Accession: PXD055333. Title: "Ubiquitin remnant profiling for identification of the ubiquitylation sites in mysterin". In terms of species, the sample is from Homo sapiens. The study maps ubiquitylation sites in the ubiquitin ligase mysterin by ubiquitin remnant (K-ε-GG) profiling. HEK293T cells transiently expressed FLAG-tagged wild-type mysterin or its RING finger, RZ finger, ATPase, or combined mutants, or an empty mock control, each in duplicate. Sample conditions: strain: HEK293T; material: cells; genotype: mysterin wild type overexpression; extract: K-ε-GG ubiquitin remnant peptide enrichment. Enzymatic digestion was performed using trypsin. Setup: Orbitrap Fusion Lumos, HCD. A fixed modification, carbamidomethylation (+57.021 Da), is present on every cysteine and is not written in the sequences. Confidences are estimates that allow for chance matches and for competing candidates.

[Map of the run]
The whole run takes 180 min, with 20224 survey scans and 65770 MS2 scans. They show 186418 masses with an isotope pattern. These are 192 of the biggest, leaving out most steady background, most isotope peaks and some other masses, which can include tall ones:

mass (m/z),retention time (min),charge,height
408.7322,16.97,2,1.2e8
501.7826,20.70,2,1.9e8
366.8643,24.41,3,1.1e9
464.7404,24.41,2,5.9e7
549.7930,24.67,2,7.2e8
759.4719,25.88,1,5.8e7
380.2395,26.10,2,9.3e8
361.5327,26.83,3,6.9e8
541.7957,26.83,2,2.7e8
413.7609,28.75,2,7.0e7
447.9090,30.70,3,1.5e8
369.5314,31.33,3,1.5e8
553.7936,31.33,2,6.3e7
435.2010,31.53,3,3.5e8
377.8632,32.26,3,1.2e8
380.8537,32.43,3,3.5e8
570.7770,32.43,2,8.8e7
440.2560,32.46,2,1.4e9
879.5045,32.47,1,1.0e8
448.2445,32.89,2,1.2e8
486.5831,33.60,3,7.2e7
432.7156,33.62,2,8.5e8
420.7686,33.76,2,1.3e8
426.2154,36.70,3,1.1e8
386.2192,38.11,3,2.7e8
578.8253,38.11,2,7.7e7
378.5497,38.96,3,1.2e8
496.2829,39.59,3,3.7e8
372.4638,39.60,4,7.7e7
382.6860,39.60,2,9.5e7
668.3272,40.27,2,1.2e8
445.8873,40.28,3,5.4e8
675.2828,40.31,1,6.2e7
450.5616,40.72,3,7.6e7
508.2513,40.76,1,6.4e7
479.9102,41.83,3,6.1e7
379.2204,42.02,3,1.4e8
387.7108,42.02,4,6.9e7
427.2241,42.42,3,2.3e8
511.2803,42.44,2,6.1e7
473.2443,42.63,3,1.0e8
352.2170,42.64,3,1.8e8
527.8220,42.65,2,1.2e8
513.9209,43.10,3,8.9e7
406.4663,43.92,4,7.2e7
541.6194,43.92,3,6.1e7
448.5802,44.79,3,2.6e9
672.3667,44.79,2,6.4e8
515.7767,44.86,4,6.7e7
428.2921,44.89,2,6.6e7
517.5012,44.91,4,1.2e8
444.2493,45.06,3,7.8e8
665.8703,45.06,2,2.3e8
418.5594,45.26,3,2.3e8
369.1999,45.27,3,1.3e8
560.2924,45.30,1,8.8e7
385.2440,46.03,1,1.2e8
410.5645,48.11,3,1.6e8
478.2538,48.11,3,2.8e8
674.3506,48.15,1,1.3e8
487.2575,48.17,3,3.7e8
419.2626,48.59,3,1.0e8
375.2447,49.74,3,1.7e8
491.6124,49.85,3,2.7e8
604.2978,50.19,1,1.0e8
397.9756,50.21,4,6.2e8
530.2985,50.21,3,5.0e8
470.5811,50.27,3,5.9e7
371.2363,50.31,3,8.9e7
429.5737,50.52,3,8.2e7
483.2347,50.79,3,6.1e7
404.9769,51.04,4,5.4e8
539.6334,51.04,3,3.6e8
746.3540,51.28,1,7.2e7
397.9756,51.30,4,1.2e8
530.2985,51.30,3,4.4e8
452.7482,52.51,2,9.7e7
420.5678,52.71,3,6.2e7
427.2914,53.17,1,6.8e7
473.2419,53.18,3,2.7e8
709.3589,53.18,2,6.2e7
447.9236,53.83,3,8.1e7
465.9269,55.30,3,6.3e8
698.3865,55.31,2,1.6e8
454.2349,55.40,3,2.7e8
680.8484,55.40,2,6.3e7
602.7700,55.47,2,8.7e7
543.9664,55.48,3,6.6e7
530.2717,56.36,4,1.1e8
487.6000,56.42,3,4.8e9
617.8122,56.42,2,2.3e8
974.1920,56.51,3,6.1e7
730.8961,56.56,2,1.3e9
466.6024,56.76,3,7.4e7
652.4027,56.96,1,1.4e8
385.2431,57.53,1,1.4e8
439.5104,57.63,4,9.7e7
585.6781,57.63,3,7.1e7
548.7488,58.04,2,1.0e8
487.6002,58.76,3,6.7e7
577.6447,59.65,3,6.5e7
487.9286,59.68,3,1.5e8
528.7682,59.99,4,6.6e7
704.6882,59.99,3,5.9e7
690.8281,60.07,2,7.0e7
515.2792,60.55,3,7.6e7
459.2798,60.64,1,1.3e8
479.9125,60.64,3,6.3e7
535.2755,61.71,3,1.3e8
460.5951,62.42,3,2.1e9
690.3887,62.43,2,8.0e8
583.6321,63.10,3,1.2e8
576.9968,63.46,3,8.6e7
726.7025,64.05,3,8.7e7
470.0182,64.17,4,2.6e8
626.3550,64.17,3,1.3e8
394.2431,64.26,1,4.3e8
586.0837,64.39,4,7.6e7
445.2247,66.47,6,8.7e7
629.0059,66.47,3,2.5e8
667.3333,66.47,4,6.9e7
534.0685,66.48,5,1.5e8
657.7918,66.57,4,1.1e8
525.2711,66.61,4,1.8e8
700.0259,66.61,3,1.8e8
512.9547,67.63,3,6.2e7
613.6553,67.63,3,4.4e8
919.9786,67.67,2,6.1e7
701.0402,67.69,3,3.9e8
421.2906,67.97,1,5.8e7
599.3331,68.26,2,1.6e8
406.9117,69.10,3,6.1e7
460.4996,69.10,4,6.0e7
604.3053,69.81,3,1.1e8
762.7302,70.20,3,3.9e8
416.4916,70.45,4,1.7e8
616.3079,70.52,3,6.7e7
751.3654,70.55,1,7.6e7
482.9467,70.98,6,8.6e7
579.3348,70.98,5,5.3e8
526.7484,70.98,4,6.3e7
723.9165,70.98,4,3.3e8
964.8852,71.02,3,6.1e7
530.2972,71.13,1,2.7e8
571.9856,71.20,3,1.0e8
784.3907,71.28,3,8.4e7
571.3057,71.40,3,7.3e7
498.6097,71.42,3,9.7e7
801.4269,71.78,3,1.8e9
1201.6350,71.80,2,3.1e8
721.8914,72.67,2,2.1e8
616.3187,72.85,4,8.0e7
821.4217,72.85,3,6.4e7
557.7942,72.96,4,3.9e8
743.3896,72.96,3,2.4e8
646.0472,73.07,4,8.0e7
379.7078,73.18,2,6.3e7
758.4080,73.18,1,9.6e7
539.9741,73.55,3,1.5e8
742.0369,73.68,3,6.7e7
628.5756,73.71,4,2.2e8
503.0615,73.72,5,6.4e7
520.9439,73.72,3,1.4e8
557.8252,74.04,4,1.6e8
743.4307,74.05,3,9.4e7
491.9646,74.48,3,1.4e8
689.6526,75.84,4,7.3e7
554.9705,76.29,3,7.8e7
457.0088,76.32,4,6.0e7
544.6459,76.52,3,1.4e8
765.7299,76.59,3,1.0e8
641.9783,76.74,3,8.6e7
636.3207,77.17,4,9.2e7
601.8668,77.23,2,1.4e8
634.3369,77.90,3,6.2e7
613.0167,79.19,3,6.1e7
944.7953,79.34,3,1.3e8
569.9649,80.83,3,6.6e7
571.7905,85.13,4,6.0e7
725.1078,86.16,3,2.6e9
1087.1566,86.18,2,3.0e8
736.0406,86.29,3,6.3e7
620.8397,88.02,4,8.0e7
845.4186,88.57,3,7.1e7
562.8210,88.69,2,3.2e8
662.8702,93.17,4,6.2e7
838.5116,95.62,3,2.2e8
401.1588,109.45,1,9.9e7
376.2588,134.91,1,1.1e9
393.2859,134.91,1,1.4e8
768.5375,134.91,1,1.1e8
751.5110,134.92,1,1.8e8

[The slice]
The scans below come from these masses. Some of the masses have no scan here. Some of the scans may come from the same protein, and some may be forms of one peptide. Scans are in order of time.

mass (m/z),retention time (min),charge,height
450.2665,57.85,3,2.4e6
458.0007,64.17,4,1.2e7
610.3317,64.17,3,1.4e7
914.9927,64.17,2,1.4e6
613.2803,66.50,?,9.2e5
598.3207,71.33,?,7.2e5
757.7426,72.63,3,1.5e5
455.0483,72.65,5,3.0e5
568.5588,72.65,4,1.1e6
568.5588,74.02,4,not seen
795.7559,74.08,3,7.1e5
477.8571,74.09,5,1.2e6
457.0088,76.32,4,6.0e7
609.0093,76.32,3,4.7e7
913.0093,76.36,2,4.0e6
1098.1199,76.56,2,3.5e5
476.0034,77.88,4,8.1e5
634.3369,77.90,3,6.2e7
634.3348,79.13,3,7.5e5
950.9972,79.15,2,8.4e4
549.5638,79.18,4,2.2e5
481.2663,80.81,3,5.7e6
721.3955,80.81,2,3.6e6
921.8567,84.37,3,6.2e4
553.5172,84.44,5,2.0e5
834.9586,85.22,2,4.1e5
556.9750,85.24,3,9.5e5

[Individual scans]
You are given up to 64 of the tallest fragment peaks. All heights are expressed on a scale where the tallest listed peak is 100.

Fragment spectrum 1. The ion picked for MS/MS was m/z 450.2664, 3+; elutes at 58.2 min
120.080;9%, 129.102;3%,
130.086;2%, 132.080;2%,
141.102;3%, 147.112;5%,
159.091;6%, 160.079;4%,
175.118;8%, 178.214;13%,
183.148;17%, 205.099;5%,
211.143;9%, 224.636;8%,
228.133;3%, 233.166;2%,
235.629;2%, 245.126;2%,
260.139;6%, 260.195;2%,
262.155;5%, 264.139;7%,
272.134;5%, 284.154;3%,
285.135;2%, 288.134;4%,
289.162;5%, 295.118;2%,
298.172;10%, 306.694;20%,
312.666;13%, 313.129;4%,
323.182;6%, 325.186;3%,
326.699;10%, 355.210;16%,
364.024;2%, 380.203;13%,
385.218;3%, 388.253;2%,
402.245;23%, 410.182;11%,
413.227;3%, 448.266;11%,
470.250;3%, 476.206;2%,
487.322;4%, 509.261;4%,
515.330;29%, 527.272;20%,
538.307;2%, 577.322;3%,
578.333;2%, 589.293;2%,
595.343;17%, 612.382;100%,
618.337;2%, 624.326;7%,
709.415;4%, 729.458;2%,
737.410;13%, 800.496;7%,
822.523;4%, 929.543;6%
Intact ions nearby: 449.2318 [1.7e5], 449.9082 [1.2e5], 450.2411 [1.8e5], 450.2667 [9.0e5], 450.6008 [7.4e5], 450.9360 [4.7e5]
Peak labels: 175.118 -> y1, 289.162 -> y2, 402.245 -> y3, 515.330 -> y4, 612.382 -> y5, 306.694 -> y5²⁺, 822.523 -> y7, 380.203 -> b2, 527.272 -> b3, 264.139 -> b3²⁺, 624.326 -> b4, 312.666 -> b4²⁺, 737.410 -> b5, 272.134 -> y2-NH3, 385.218 -> y3-NH3, 509.261 -> b3-H2O, 929.543 -> b7-H2O, 709.415 -> a5, 183.148 -> internal PI-CO, 211.143 -> internal PI, 228.133 -> internal IN, 245.126 -> internal FP, 285.135 -> internal HF, 120.080 -> Imm-F
ID: K[GG]HFPIPLINR [99%]
Source protein: E3 ubiquitin-protein ligase RNF213 (RNF213, Q63HN8)

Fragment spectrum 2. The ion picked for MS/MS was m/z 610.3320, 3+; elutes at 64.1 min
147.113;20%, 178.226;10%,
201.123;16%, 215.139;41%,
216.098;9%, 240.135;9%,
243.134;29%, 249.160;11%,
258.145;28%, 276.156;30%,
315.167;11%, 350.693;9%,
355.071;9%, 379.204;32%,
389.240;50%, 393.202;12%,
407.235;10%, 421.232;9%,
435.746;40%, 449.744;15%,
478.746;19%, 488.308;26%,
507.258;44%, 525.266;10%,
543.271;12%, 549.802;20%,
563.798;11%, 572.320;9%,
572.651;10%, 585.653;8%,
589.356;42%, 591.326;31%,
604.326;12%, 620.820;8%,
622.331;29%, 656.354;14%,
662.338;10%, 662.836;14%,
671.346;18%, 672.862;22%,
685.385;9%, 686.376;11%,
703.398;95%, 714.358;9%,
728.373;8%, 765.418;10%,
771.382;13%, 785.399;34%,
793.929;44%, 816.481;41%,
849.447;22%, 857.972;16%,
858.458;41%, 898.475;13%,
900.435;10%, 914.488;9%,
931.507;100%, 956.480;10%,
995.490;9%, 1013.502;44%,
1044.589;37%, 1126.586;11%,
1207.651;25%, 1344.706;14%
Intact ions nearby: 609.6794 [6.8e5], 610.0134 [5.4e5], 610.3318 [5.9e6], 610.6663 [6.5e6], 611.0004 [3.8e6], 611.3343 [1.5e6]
Peak labels: 147.113 -> y1, 276.156 -> y2, 389.240 -> y3, 488.308 -> y4, 589.356 -> y5, 703.398 -> y6, 816.481 -> y7, 931.507 -> y8, 1044.589 -> y9, 1207.651 -> y10, 604.326 -> y10²⁺, 1344.706 -> y11, 672.862 -> y11²⁺, 793.929 -> y12²⁺, 858.458 -> y13²⁺, 243.134 -> b2, 622.331 -> b4, 785.399 -> b5, 393.202 -> b5²⁺, 898.475 -> b6, 449.744 -> b6²⁺, 1013.502 -> b7, 507.258 -> b7²⁺, 1126.586 -> b8, 563.798 -> b8²⁺, 620.820 -> b9²⁺, 671.346 -> b10²⁺, 258.145 -> y2-H2O, 685.385 -> y6-H2O, 686.376 -> y6-NH3, 914.488 -> y8-NH3, 849.447 -> y13-H2O²⁺, 995.490 -> b7-H2O, 662.338 -> b10-H2O²⁺, 662.836 -> b10-NH3²⁺, 215.139 -> a2, 201.123 -> internal TV, 216.098 -> internal NT, 315.167 -> internal NTV, 543.271 -> internal K[GG]HY, 656.354 -> internal K[GG]HYL
ID: LEK[GG]HYLDINTVLEK [99%]
Source protein: E3 ubiquitin-protein ligase RNF213 (RNF213, Q63HN8)

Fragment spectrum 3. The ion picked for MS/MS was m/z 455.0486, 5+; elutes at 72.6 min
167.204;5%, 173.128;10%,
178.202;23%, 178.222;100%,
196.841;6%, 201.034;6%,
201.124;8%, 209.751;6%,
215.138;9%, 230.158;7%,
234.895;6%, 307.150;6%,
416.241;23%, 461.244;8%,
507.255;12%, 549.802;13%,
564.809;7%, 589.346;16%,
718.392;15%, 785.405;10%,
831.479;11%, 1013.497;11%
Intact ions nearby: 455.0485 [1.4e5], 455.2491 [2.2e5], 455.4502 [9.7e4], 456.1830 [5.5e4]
Compared with scan 2, the neutral mass is about 442.23 Da heavier. Recurring here: that scan's b5, b7 and b7²⁺. Shifted by that mass: scan 2's y1 to 589.346 (y4 here), y2 to 718.392 (y5 here), y3 to 831.479 (y6 here).
Peak labels: 461.244 -> y3, 589.346 -> y4, 718.392 -> y5, 831.479 -> y6, 416.241 -> y6²⁺, 785.405 -> b5, 1013.497 -> b7, 507.255 -> b7²⁺, 564.809 -> y9-NH3²⁺, 215.138 -> a2
ID: LEK[GG]HYLDINTVLEKWQK [90%]
Source protein: E3 ubiquitin-protein ligase RNF213 (RNF213, Q63HN8)

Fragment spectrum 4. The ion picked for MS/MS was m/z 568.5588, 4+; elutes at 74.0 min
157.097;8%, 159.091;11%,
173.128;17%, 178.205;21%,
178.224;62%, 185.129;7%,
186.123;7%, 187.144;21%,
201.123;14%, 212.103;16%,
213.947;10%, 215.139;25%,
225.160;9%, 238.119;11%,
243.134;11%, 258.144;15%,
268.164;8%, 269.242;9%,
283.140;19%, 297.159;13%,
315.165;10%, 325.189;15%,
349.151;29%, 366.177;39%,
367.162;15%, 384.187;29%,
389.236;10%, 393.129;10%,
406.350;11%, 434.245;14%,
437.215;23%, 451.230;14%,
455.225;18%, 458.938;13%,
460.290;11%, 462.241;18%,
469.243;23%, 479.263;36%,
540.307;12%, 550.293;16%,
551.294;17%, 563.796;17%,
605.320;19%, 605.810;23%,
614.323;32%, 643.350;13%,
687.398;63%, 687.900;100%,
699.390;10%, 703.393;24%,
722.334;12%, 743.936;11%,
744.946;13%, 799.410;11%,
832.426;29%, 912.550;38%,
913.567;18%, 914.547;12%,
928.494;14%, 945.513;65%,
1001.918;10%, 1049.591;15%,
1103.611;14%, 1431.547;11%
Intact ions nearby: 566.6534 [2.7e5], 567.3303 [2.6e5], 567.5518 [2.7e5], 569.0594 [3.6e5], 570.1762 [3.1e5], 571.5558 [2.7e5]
Peak labels: 703.393 -> y4, 832.426 -> y5, 945.513 -> y6, 243.134 -> b2, 563.796 -> b9²⁺, 614.323 -> b10²⁺, 258.144 -> y2-NH3, 928.494 -> y6-NH3, 605.320 -> b10-H2O²⁺, 605.810 -> b10-NH3²⁺, 215.139 -> a2, 315.165 -> internal NTV, 159.091 -> Imm-W
ID: LEKHYLDINTVLEK[GG]WQK [80%]; LEKHYLDINTVLEKWQK[GG] [5%]
Localization is not certain.
Source protein: E3 ubiquitin-protein ligase RNF213 (RNF213, Q63HN8)

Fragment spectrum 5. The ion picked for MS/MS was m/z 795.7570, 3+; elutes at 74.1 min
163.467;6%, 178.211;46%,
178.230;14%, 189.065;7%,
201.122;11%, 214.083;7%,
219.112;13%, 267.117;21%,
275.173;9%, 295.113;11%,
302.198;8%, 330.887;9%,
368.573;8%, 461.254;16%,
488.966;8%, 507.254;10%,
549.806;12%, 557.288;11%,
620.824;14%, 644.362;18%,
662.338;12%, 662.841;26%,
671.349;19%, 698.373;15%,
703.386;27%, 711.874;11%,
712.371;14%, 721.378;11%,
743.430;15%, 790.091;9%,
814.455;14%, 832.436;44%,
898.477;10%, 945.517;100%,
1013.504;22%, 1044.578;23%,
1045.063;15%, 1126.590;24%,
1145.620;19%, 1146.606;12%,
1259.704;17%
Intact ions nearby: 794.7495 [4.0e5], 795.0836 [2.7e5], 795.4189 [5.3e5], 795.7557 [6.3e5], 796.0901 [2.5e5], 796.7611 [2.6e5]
Against scan 3, this peptide measures about 114.04 Da heavier. Recurring here: scan 3's b7, b7²⁺ and y3. Shifted by that mass: that scan's y4 to 703.386, y5 to 832.436, y6 to 945.517.
Peak labels: 275.173 -> y2, 461.254 -> y3, 703.386 -> y4, 832.436 -> y5, 945.517 -> y6, 1044.578 -> y7, 1145.620 -> y8, 898.477 -> b6, 1013.504 -> b7, 507.254 -> b7²⁺, 1126.590 -> b8, 620.824 -> b9²⁺, 671.349 -> b10²⁺, 662.338 -> b10-H2O²⁺, 662.841 -> b10-NH3²⁺, 711.874 -> b11-H2O²⁺, 712.371 -> b11-NH3²⁺, 790.091 -> prec-NH3³⁺, 201.122 -> internal TV, 557.288 -> internal K[GG]WQ
ID: LEK[GG]HYLDINTVLEK[GG]WQK [90%]
Source protein: E3 ubiquitin-protein ligase RNF213 (RNF213, Q63HN8)

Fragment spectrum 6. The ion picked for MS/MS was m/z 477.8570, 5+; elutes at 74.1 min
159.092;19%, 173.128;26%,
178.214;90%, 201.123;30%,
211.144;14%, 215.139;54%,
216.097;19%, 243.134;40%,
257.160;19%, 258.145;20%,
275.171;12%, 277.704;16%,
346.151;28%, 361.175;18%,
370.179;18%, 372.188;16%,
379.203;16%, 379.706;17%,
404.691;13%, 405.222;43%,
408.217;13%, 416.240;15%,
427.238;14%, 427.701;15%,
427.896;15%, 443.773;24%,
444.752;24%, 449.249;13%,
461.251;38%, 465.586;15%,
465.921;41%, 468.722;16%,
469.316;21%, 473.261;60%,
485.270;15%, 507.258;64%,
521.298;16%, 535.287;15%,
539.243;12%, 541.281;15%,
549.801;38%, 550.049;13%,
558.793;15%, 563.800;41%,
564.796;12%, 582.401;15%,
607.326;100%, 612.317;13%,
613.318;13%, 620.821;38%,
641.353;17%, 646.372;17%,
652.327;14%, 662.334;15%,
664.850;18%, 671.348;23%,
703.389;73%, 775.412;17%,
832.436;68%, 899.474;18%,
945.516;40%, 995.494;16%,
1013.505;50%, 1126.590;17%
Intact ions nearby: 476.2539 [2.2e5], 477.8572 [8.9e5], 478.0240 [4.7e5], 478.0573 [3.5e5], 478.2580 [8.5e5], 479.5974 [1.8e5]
Same neutral mass as scan 5, at another charge and at about the same time. Shared peaks include that scan's b8, b9²⁺, b10²⁺, y2, y3, y4, y5 and y6.
Peak labels: 275.171 -> y2, 461.251 -> y3, 703.389 -> y4, 832.436 -> y5, 945.516 -> y6, 473.261 -> y6²⁺, 243.134 -> b2, 485.270 -> b3, 1013.505 -> b7, 507.258 -> b7²⁺, 1126.590 -> b8, 563.800 -> b8²⁺, 620.821 -> b9²⁺, 671.348 -> b10²⁺, 257.160 -> y2-H2O, 258.145 -> y2-NH3, 995.494 -> b7-H2O, 662.334 -> b10-H2O²⁺, 215.139 -> a2, 173.128 -> internal TV-CO, 201.123 -> internal TV, 216.097 -> internal NT, 372.188 -> internal EK[GG], 159.092 -> Imm-W
ID: LEK[GG]HYLDINTVLEK[GG]WQK [55%]
Source protein: E3 ubiquitin-protein ligase RNF213 (RNF213, Q63HN8), if the peptide is right

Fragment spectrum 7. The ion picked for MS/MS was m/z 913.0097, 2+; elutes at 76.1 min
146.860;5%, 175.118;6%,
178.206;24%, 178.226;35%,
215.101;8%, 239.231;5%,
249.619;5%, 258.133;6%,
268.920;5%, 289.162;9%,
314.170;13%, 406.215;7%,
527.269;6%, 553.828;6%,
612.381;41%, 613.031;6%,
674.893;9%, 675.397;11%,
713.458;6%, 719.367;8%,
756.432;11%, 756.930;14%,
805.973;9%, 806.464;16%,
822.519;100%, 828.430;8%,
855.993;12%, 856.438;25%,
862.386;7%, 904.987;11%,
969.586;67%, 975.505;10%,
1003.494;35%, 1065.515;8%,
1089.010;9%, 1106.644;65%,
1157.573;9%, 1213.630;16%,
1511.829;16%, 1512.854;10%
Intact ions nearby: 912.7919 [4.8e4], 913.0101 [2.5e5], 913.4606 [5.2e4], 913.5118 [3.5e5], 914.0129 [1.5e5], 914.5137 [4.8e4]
Against scan 1, the neutral mass is about 476.23 Da heavier. The peaks in common include scan 1's y1, y2, y5 and y7. Shifted by that mass: that scan's b2 to 856.438 (b6 here), b3 to 1003.494 (b7 here), b5 to 1213.630 (b9 here).
Peak labels: 175.118 -> y1, 289.162 -> y2, 612.381 -> y5, 822.519 -> y7, 969.586 -> y8, 1106.644 -> y9, 553.828 -> y9²⁺, 674.893 -> y10²⁺, 1511.829 -> y11, 756.432 -> y11²⁺, 805.973 -> y12²⁺, 215.101 -> b2, 314.170 -> b3, 719.367 -> b5, 856.438 -> b6, 1003.494 -> b7, 1213.630 -> b9, 828.430 -> a6, 975.505 -> a7, 527.269 -> internal K[GG]HF, 675.397 -> y10²⁺ 13C, 756.930 -> y11²⁺ 13C
ID: DVVYK[GG]HFPIPLINR [99%]
Source protein: E3 ubiquitin-protein ligase RNF213 (RNF213, Q63HN8)

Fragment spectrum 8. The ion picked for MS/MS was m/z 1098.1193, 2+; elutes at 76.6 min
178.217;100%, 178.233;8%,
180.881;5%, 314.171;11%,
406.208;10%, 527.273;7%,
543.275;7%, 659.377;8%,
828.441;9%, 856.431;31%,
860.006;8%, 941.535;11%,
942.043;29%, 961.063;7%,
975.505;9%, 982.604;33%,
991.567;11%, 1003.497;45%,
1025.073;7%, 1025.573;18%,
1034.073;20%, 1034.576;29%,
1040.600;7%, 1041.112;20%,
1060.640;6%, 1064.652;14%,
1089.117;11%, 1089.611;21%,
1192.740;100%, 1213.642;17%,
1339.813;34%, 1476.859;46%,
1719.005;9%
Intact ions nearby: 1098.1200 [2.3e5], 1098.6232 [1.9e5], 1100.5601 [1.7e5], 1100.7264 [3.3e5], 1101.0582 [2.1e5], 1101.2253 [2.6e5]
Compared with scan 7, the neutral mass is about 370.22 Da heavier. The peaks in common include that scan's b3, b6, b7 and b9. Shifted by that mass: that scan's y2 to 659.377 (y5 here), y5 to 982.604 (y8 here), y7 to 1192.740 (y10 here), y8 to 1339.813 (y11 here), y9 to 1476.859 (y12 here).
Peak labels: 659.377 -> y5, 982.604 -> y8, 1192.740 -> y10, 1339.813 -> y11, 1476.859 -> y12, 1719.005 -> y13, 860.006 -> y13²⁺, 941.535 -> y14²⁺, 1040.600 -> y16²⁺, 314.171 -> b3, 856.431 -> b6, 1003.497 -> b7, 1213.642 -> b9, 1025.073 -> b16²⁺, 828.441 -> a6, 975.505 -> a7, 1089.117 -> prec-H2O²⁺, 1089.611 -> prec-NH3²⁺, 406.208 -> internal YK[GG], 527.273 -> internal K[GG]HF
ID: DVVYK[GG]HFPIPLINRLEK [99%]
Source protein: E3 ubiquitin-protein ligase RNF213 (RNF213, Q63HN8)

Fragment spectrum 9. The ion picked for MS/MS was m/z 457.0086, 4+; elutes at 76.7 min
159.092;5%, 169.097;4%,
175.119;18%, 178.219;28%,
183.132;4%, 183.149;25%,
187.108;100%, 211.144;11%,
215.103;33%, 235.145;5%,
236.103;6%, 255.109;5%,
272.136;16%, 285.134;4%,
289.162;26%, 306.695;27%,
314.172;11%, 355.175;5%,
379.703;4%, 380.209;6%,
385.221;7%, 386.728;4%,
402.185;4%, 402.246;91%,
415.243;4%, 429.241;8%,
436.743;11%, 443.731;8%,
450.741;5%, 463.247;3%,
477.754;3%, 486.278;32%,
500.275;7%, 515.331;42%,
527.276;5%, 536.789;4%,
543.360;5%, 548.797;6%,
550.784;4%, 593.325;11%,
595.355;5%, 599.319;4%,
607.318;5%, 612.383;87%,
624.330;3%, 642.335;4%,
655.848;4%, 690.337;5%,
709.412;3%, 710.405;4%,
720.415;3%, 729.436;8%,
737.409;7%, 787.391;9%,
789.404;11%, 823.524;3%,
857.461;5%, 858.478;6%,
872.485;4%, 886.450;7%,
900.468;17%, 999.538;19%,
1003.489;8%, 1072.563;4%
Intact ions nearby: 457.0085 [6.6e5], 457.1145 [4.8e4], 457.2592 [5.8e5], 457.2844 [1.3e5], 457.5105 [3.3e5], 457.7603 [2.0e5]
Same neutral mass as scan 7, at another charge. The peaks in common include scan 7's b2, b3, y1, y2 and y5.
Peak labels: 175.119 -> y1, 289.162 -> y2, 402.246 -> y3, 515.331 -> y4, 612.383 -> y5, 306.695 -> y5²⁺, 215.103 -> b2, 314.172 -> b3, 550.784 -> b8²⁺, 607.318 -> b9²⁺, 655.848 -> b10²⁺, 272.136 -> y2-NH3, 385.221 -> y3-NH3, 595.355 -> y5-NH3, 187.108 -> a2, 183.149 -> internal PI-CO, 211.144 -> internal PI, 285.134 -> internal HF, 527.276 -> internal K[GG]HF, 624.330 -> internal K[GG]HFP, 642.335 -> internal VYK[GG]H, 690.337 -> internal YK[GG]HF
ID: DVVYK[GG]HFPIPLINR [99%]
Source protein: E3 ubiquitin-protein ligase RNF213 (RNF213, Q63HN8)

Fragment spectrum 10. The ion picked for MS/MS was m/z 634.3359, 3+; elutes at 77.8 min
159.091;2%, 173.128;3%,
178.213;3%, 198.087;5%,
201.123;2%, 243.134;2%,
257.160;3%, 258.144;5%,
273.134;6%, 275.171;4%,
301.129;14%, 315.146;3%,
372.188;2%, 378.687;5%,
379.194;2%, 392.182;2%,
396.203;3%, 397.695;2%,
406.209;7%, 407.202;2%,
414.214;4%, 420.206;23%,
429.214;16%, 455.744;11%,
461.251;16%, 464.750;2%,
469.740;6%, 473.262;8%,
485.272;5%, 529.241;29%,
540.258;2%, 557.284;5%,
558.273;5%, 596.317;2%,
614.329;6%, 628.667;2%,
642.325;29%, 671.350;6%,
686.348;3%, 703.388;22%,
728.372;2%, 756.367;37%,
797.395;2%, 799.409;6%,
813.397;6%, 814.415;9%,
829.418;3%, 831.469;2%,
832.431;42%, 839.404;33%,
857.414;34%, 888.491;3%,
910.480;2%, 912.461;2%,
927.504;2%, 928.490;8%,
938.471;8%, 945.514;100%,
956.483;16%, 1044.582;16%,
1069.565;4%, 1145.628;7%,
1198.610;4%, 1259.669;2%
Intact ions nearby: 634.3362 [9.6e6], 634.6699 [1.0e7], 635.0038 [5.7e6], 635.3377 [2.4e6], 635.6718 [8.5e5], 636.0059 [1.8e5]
Against scan 5, the neutral mass is about 484.26 Da lighter. Recurring here: scan 5's y2, y3, y4, y5, y6, y7 and y8. Moved by the same mass, divided by the ion's charge: scan 5's b6 to 414.214 (b3 here), b7 to 529.241 (b4 here), b8 to 642.325 (b5 here), b9²⁺ to 378.687 (b6²⁺ here), b10²⁺ to 429.214 (b7²⁺ here).
Peak labels: 275.171 -> y2, 461.251 -> y3, 703.388 -> y4, 832.431 -> y5, 945.514 -> y6, 473.262 -> y6²⁺, 1044.582 -> y7, 1145.628 -> y8, 1259.669 -> y9, 301.129 -> b2, 414.214 -> b3, 529.241 -> b4, 642.325 -> b5, 756.367 -> b6, 378.687 -> b6²⁺, 857.414 -> b7, 429.214 -> b7²⁺, 956.483 -> b8, 1069.565 -> b9, 1198.610 -> b10, 257.160 -> y2-H2O, 258.144 -> y2-NH3, 814.415 -> y5-H2O, 927.504 -> y6-H2O, 928.490 -> y6-NH3, 464.750 -> y6-NH3²⁺, 396.203 -> b3-H2O, 839.404 -> b7-H2O, 420.206 -> b7-H2O²⁺, 938.471 -> b8-H2O, 469.740 -> b8-H2O²⁺, 273.134 -> a2, 614.329 -> a5, 728.372 -> a6, 829.418 -> a7, 173.128 -> internal TV-CO, 201.123 -> internal TV, 243.134 -> internal LE, 315.146 -> internal WQ, 372.188 -> internal EK[GG], 392.182 -> internal YLD, 485.272 -> internal LEK[GG], 557.284 -> internal K[GG]WQ, 671.350 -> internal LEK[GG]W, 159.091 -> Imm-W
ID: HYLDINTVLEK[GG]WQK [99%]
Source protein: E3 ubiquitin-protein ligase RNF213 (RNF213, Q63HN8)

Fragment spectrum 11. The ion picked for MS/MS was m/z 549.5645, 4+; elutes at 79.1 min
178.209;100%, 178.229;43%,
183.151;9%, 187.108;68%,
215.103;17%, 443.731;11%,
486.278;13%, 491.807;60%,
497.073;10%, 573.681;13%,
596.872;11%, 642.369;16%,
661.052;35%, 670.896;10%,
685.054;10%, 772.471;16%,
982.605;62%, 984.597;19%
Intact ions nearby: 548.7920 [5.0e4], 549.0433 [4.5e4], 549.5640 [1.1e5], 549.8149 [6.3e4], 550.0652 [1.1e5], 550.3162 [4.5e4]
Against scan 9, the neutral mass is about 370.22 Da heavier. Recurring here: scan 9's b2. Shifted by that mass, divided by the ion's charge: scan 9's y3 to 772.471 (y6 here), y5 to 982.605 (y8 here), y5²⁺ to 491.807 (y8²⁺ here).
Peak labels: 772.471 -> y6, 982.605 -> y8, 491.807 -> y8²⁺, 596.872 -> y10²⁺, 573.681 -> y13³⁺, 661.052 -> y15³⁺, 215.103 -> b2, 187.108 -> a2
ID: DVVYK[GG]HFPIPLINRLEK [90%]
Source protein: E3 ubiquitin-protein ligase RNF213 (RNF213, Q63HN8)

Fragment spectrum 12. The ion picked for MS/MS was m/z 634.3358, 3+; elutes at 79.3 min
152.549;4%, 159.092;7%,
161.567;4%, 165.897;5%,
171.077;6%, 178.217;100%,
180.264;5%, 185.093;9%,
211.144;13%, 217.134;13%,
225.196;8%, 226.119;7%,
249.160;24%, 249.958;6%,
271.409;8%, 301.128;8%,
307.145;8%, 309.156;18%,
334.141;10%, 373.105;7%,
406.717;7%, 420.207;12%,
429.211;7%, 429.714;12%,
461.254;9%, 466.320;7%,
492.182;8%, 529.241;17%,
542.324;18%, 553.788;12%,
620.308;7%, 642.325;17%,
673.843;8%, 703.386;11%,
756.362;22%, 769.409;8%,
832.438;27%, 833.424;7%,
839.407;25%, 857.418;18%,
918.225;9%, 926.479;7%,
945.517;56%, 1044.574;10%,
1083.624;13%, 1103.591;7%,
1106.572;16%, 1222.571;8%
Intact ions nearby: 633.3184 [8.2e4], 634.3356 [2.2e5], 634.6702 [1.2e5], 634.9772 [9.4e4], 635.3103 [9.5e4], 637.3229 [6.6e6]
The same precursor as scan 10. The peaks in common include scan 10's b6, b7, b7²⁺, y3, y4, y5, y6 and y7.
Peak labels: 461.254 -> y3, 703.386 -> y4, 832.438 -> y5, 945.517 -> y6, 1044.574 -> y7, 301.128 -> b2, 529.241 -> b4, 642.325 -> b5, 756.362 -> b6, 857.418 -> b7, 429.211 -> b7²⁺, 839.407 -> b7-H2O, 420.207 -> b7-H2O²⁺, 159.092 -> Imm-W
ID: HYLDINTVLEK[GG]WQK [90%]; HYLDINTVLEKWQK[GG] [10%]
Localization is not certain.
Source protein: E3 ubiquitin-protein ligase RNF213 (RNF213, Q63HN8)

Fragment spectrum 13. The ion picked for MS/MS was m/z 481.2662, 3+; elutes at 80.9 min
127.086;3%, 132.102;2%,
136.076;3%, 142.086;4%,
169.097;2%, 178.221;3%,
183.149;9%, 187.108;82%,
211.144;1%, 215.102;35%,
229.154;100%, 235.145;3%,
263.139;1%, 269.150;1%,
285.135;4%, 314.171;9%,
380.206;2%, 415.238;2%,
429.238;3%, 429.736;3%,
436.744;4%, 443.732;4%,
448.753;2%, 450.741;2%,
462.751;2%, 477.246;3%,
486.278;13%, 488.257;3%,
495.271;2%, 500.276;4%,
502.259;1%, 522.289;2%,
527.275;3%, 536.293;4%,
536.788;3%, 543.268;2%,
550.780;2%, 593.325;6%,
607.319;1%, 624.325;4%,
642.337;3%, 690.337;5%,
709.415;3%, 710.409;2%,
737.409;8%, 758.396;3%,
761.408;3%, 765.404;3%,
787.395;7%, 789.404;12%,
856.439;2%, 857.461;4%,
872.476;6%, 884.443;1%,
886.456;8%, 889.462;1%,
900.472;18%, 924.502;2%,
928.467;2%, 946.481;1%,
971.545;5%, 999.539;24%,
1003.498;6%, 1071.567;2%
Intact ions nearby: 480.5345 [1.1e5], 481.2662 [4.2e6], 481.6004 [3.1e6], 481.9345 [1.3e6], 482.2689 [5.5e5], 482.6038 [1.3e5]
Relative to scan 7, the neutral mass is about 383.23 Da lighter. Shared peaks include that scan's b2, b3, b6 and b7. Shifted by that mass: scan 7's y5 to 229.154 (y2 here).
Peak labels: 132.102 -> y1, 229.154 -> y2, 215.102 -> b2, 314.171 -> b3, 856.439 -> b6, 1003.498 -> b7, 502.259 -> b7²⁺, 550.780 -> b8²⁺, 607.319 -> b9²⁺, 211.144 -> y2-H2O, 187.108 -> a2, 235.145 -> internal VY-CO, 263.139 -> internal VY, 285.135 -> internal HF, 380.206 -> internal K[GG]H, 495.271 -> internal HFPI, 527.275 -> internal K[GG]HF, 543.268 -> internal YK[GG]H, 624.325 -> internal K[GG]HFP, 642.337 -> internal VYK[GG]H, 690.337 -> internal YK[GG]HF, 136.076 -> Imm-Y
ID: DVVYK[GG]HFPIPL [99%]
Source protein: E3 ubiquitin-protein ligase RNF213 (RNF213, Q63HN8)

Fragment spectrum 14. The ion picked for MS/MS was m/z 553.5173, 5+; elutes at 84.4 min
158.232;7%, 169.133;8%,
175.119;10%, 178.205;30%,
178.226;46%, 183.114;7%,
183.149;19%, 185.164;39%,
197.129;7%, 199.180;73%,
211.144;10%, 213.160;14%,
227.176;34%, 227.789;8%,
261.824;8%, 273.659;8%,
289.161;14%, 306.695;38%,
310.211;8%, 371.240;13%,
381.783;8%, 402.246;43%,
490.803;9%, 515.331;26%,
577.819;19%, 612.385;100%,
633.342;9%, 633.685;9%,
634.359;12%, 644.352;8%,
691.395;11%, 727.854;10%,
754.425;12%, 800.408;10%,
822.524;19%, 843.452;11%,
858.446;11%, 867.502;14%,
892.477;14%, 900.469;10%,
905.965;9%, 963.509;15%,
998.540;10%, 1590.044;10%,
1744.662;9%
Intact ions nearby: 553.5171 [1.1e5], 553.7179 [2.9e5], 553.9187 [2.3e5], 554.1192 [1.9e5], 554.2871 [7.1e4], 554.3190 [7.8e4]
Peak labels: 175.119 -> y1, 289.161 -> y2, 402.246 -> y3, 515.331 -> y4, 612.385 -> y5, 306.695 -> y5²⁺, 822.524 -> y7, 227.176 -> b2, 199.180 -> a2, 183.149 -> internal PI-CO, 185.164 -> internal IV-CO, 211.144 -> internal PI, 213.160 -> internal IV
ID: LIVIEEK[GG]DVVYK[GG]HFPIPLINR [35%]
Source protein: E3 ubiquitin-protein ligase RNF213 (RNF213, Q63HN8), if the peptide is right

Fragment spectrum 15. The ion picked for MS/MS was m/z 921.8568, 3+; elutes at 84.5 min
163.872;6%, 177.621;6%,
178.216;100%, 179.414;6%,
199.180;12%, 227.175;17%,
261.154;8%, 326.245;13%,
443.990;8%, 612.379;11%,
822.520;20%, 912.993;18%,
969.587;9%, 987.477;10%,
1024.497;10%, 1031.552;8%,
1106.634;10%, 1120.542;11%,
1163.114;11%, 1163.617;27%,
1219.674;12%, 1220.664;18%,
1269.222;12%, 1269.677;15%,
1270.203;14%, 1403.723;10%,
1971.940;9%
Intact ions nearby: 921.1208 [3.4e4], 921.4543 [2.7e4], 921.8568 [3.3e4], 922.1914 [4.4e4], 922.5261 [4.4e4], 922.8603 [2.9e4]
Peak labels: 612.379 -> y5, 822.520 -> y7, 969.587 -> y8, 1106.634 -> y9, 912.993 -> y14²⁺, 1163.114 -> y17²⁺, 1219.674 -> y18²⁺, 1269.222 -> y19²⁺, 227.175 -> b2, 326.245 -> b3, 199.180 -> a2, 1163.617 -> y17²⁺ 13C
ID: LIVIEEK[GG]DVVYK[GG]HFPIPLINR [35%]
Source protein: E3 ubiquitin-protein ligase RNF213 (RNF213, Q63HN8), if the peptide is right

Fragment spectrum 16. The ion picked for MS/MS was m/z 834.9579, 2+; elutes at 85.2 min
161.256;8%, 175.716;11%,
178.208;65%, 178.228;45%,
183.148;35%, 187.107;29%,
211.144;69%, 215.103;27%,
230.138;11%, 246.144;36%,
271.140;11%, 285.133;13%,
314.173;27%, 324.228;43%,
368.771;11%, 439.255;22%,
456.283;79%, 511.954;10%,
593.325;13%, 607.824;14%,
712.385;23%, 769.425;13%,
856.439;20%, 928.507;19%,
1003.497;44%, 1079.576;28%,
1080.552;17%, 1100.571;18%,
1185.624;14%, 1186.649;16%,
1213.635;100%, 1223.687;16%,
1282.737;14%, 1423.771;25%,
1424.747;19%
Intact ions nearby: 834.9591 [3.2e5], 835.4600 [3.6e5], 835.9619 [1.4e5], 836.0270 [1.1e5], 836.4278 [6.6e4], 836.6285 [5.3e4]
Relative to scan 7, the neutral mass is about 156.10 Da lighter. Shared peaks include scan 7's b2, b3, b6, b7 and b9. Shifted by that mass: scan 7's y5 to 456.283 (y4 here).
Peak labels: 246.144 -> y2, 456.283 -> y4, 215.103 -> b2, 314.173 -> b3, 856.439 -> b6, 1003.497 -> b7, 1213.635 -> b9, 1423.771 -> b11, 712.385 -> b11²⁺, 439.255 -> y4-NH3, 187.107 -> a2, 183.148 -> internal PI-CO, 211.144 -> internal PI, 285.133 -> internal HF, 324.228 -> internal IPL
ID: DVVYK[GG]HFPIPLIN [99%]
Source protein: E3 ubiquitin-protein ligase RNF213 (RNF213, Q63HN8)

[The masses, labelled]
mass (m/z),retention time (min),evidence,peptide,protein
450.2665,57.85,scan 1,K[GG]HFPIPLINR,RNF213
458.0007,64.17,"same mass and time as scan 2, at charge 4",LEK[GG]HYLDINTVLEK,RNF213
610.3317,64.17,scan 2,LEK[GG]HYLDINTVLEK,RNF213
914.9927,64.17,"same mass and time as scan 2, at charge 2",LEK[GG]HYLDINTVLEK,RNF213
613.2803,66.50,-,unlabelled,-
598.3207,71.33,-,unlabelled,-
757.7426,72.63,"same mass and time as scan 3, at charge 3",LEK[GG]HYLDINTVLEKWQK,RNF213
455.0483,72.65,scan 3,LEK[GG]HYLDINTVLEKWQK,RNF213
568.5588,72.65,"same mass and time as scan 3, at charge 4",LEK[GG]HYLDINTVLEKWQK,RNF213
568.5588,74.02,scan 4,LEKHYLDINTVLEK[GG]WQK (site uncertain),RNF213
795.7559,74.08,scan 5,LEK[GG]HYLDINTVLEK[GG]WQK,RNF213
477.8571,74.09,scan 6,LEK[GG]HYLDINTVLEK[GG]WQK (uncertain),"RNF213, if the peptide is right"
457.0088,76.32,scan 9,DVVYK[GG]HFPIPLINR,RNF213
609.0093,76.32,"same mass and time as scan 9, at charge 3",DVVYK[GG]HFPIPLINR,RNF213
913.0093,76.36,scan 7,DVVYK[GG]HFPIPLINR,RNF213
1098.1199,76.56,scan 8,DVVYK[GG]HFPIPLINRLEK,RNF213
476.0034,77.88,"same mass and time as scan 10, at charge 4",HYLDINTVLEK[GG]WQK,RNF213
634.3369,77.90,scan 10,HYLDINTVLEK[GG]WQK,RNF213
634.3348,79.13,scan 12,HYLDINTVLEK[GG]WQK (site uncertain),RNF213
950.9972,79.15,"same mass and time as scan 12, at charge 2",HYLDINTVLEK[GG]WQK (site uncertain),RNF213
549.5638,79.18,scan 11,DVVYK[GG]HFPIPLINRLEK,RNF213
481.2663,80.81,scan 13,DVVYK[GG]HFPIPL,RNF213
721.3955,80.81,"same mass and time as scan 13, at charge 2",DVVYK[GG]HFPIPL,RNF213
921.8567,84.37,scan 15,LIVIEEK[GG]DVVYK[GG]HFPIPLINR (only a guess),"RNF213, if the peptide is right"
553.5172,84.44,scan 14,LIVIEEK[GG]DVVYK[GG]HFPIPLINR (only a guess),"RNF213, if the peptide is right"
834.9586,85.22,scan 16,DVVYK[GG]HFPIPLIN,RNF213
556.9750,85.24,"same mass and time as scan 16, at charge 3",DVVYK[GG]HFPIPLIN,RNF213

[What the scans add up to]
- Scans 1, 2, 3, 4, 5, 7, 8, 9, 10, 11, 12, 13 and 16: 8 peptides of E3 ubiquitin-protein ligase RNF213 (RNF213, Q63HN8). These scans cover residues 3155-3185 of its 5207 residues. Scans 6, 14 and 15 may belong here too.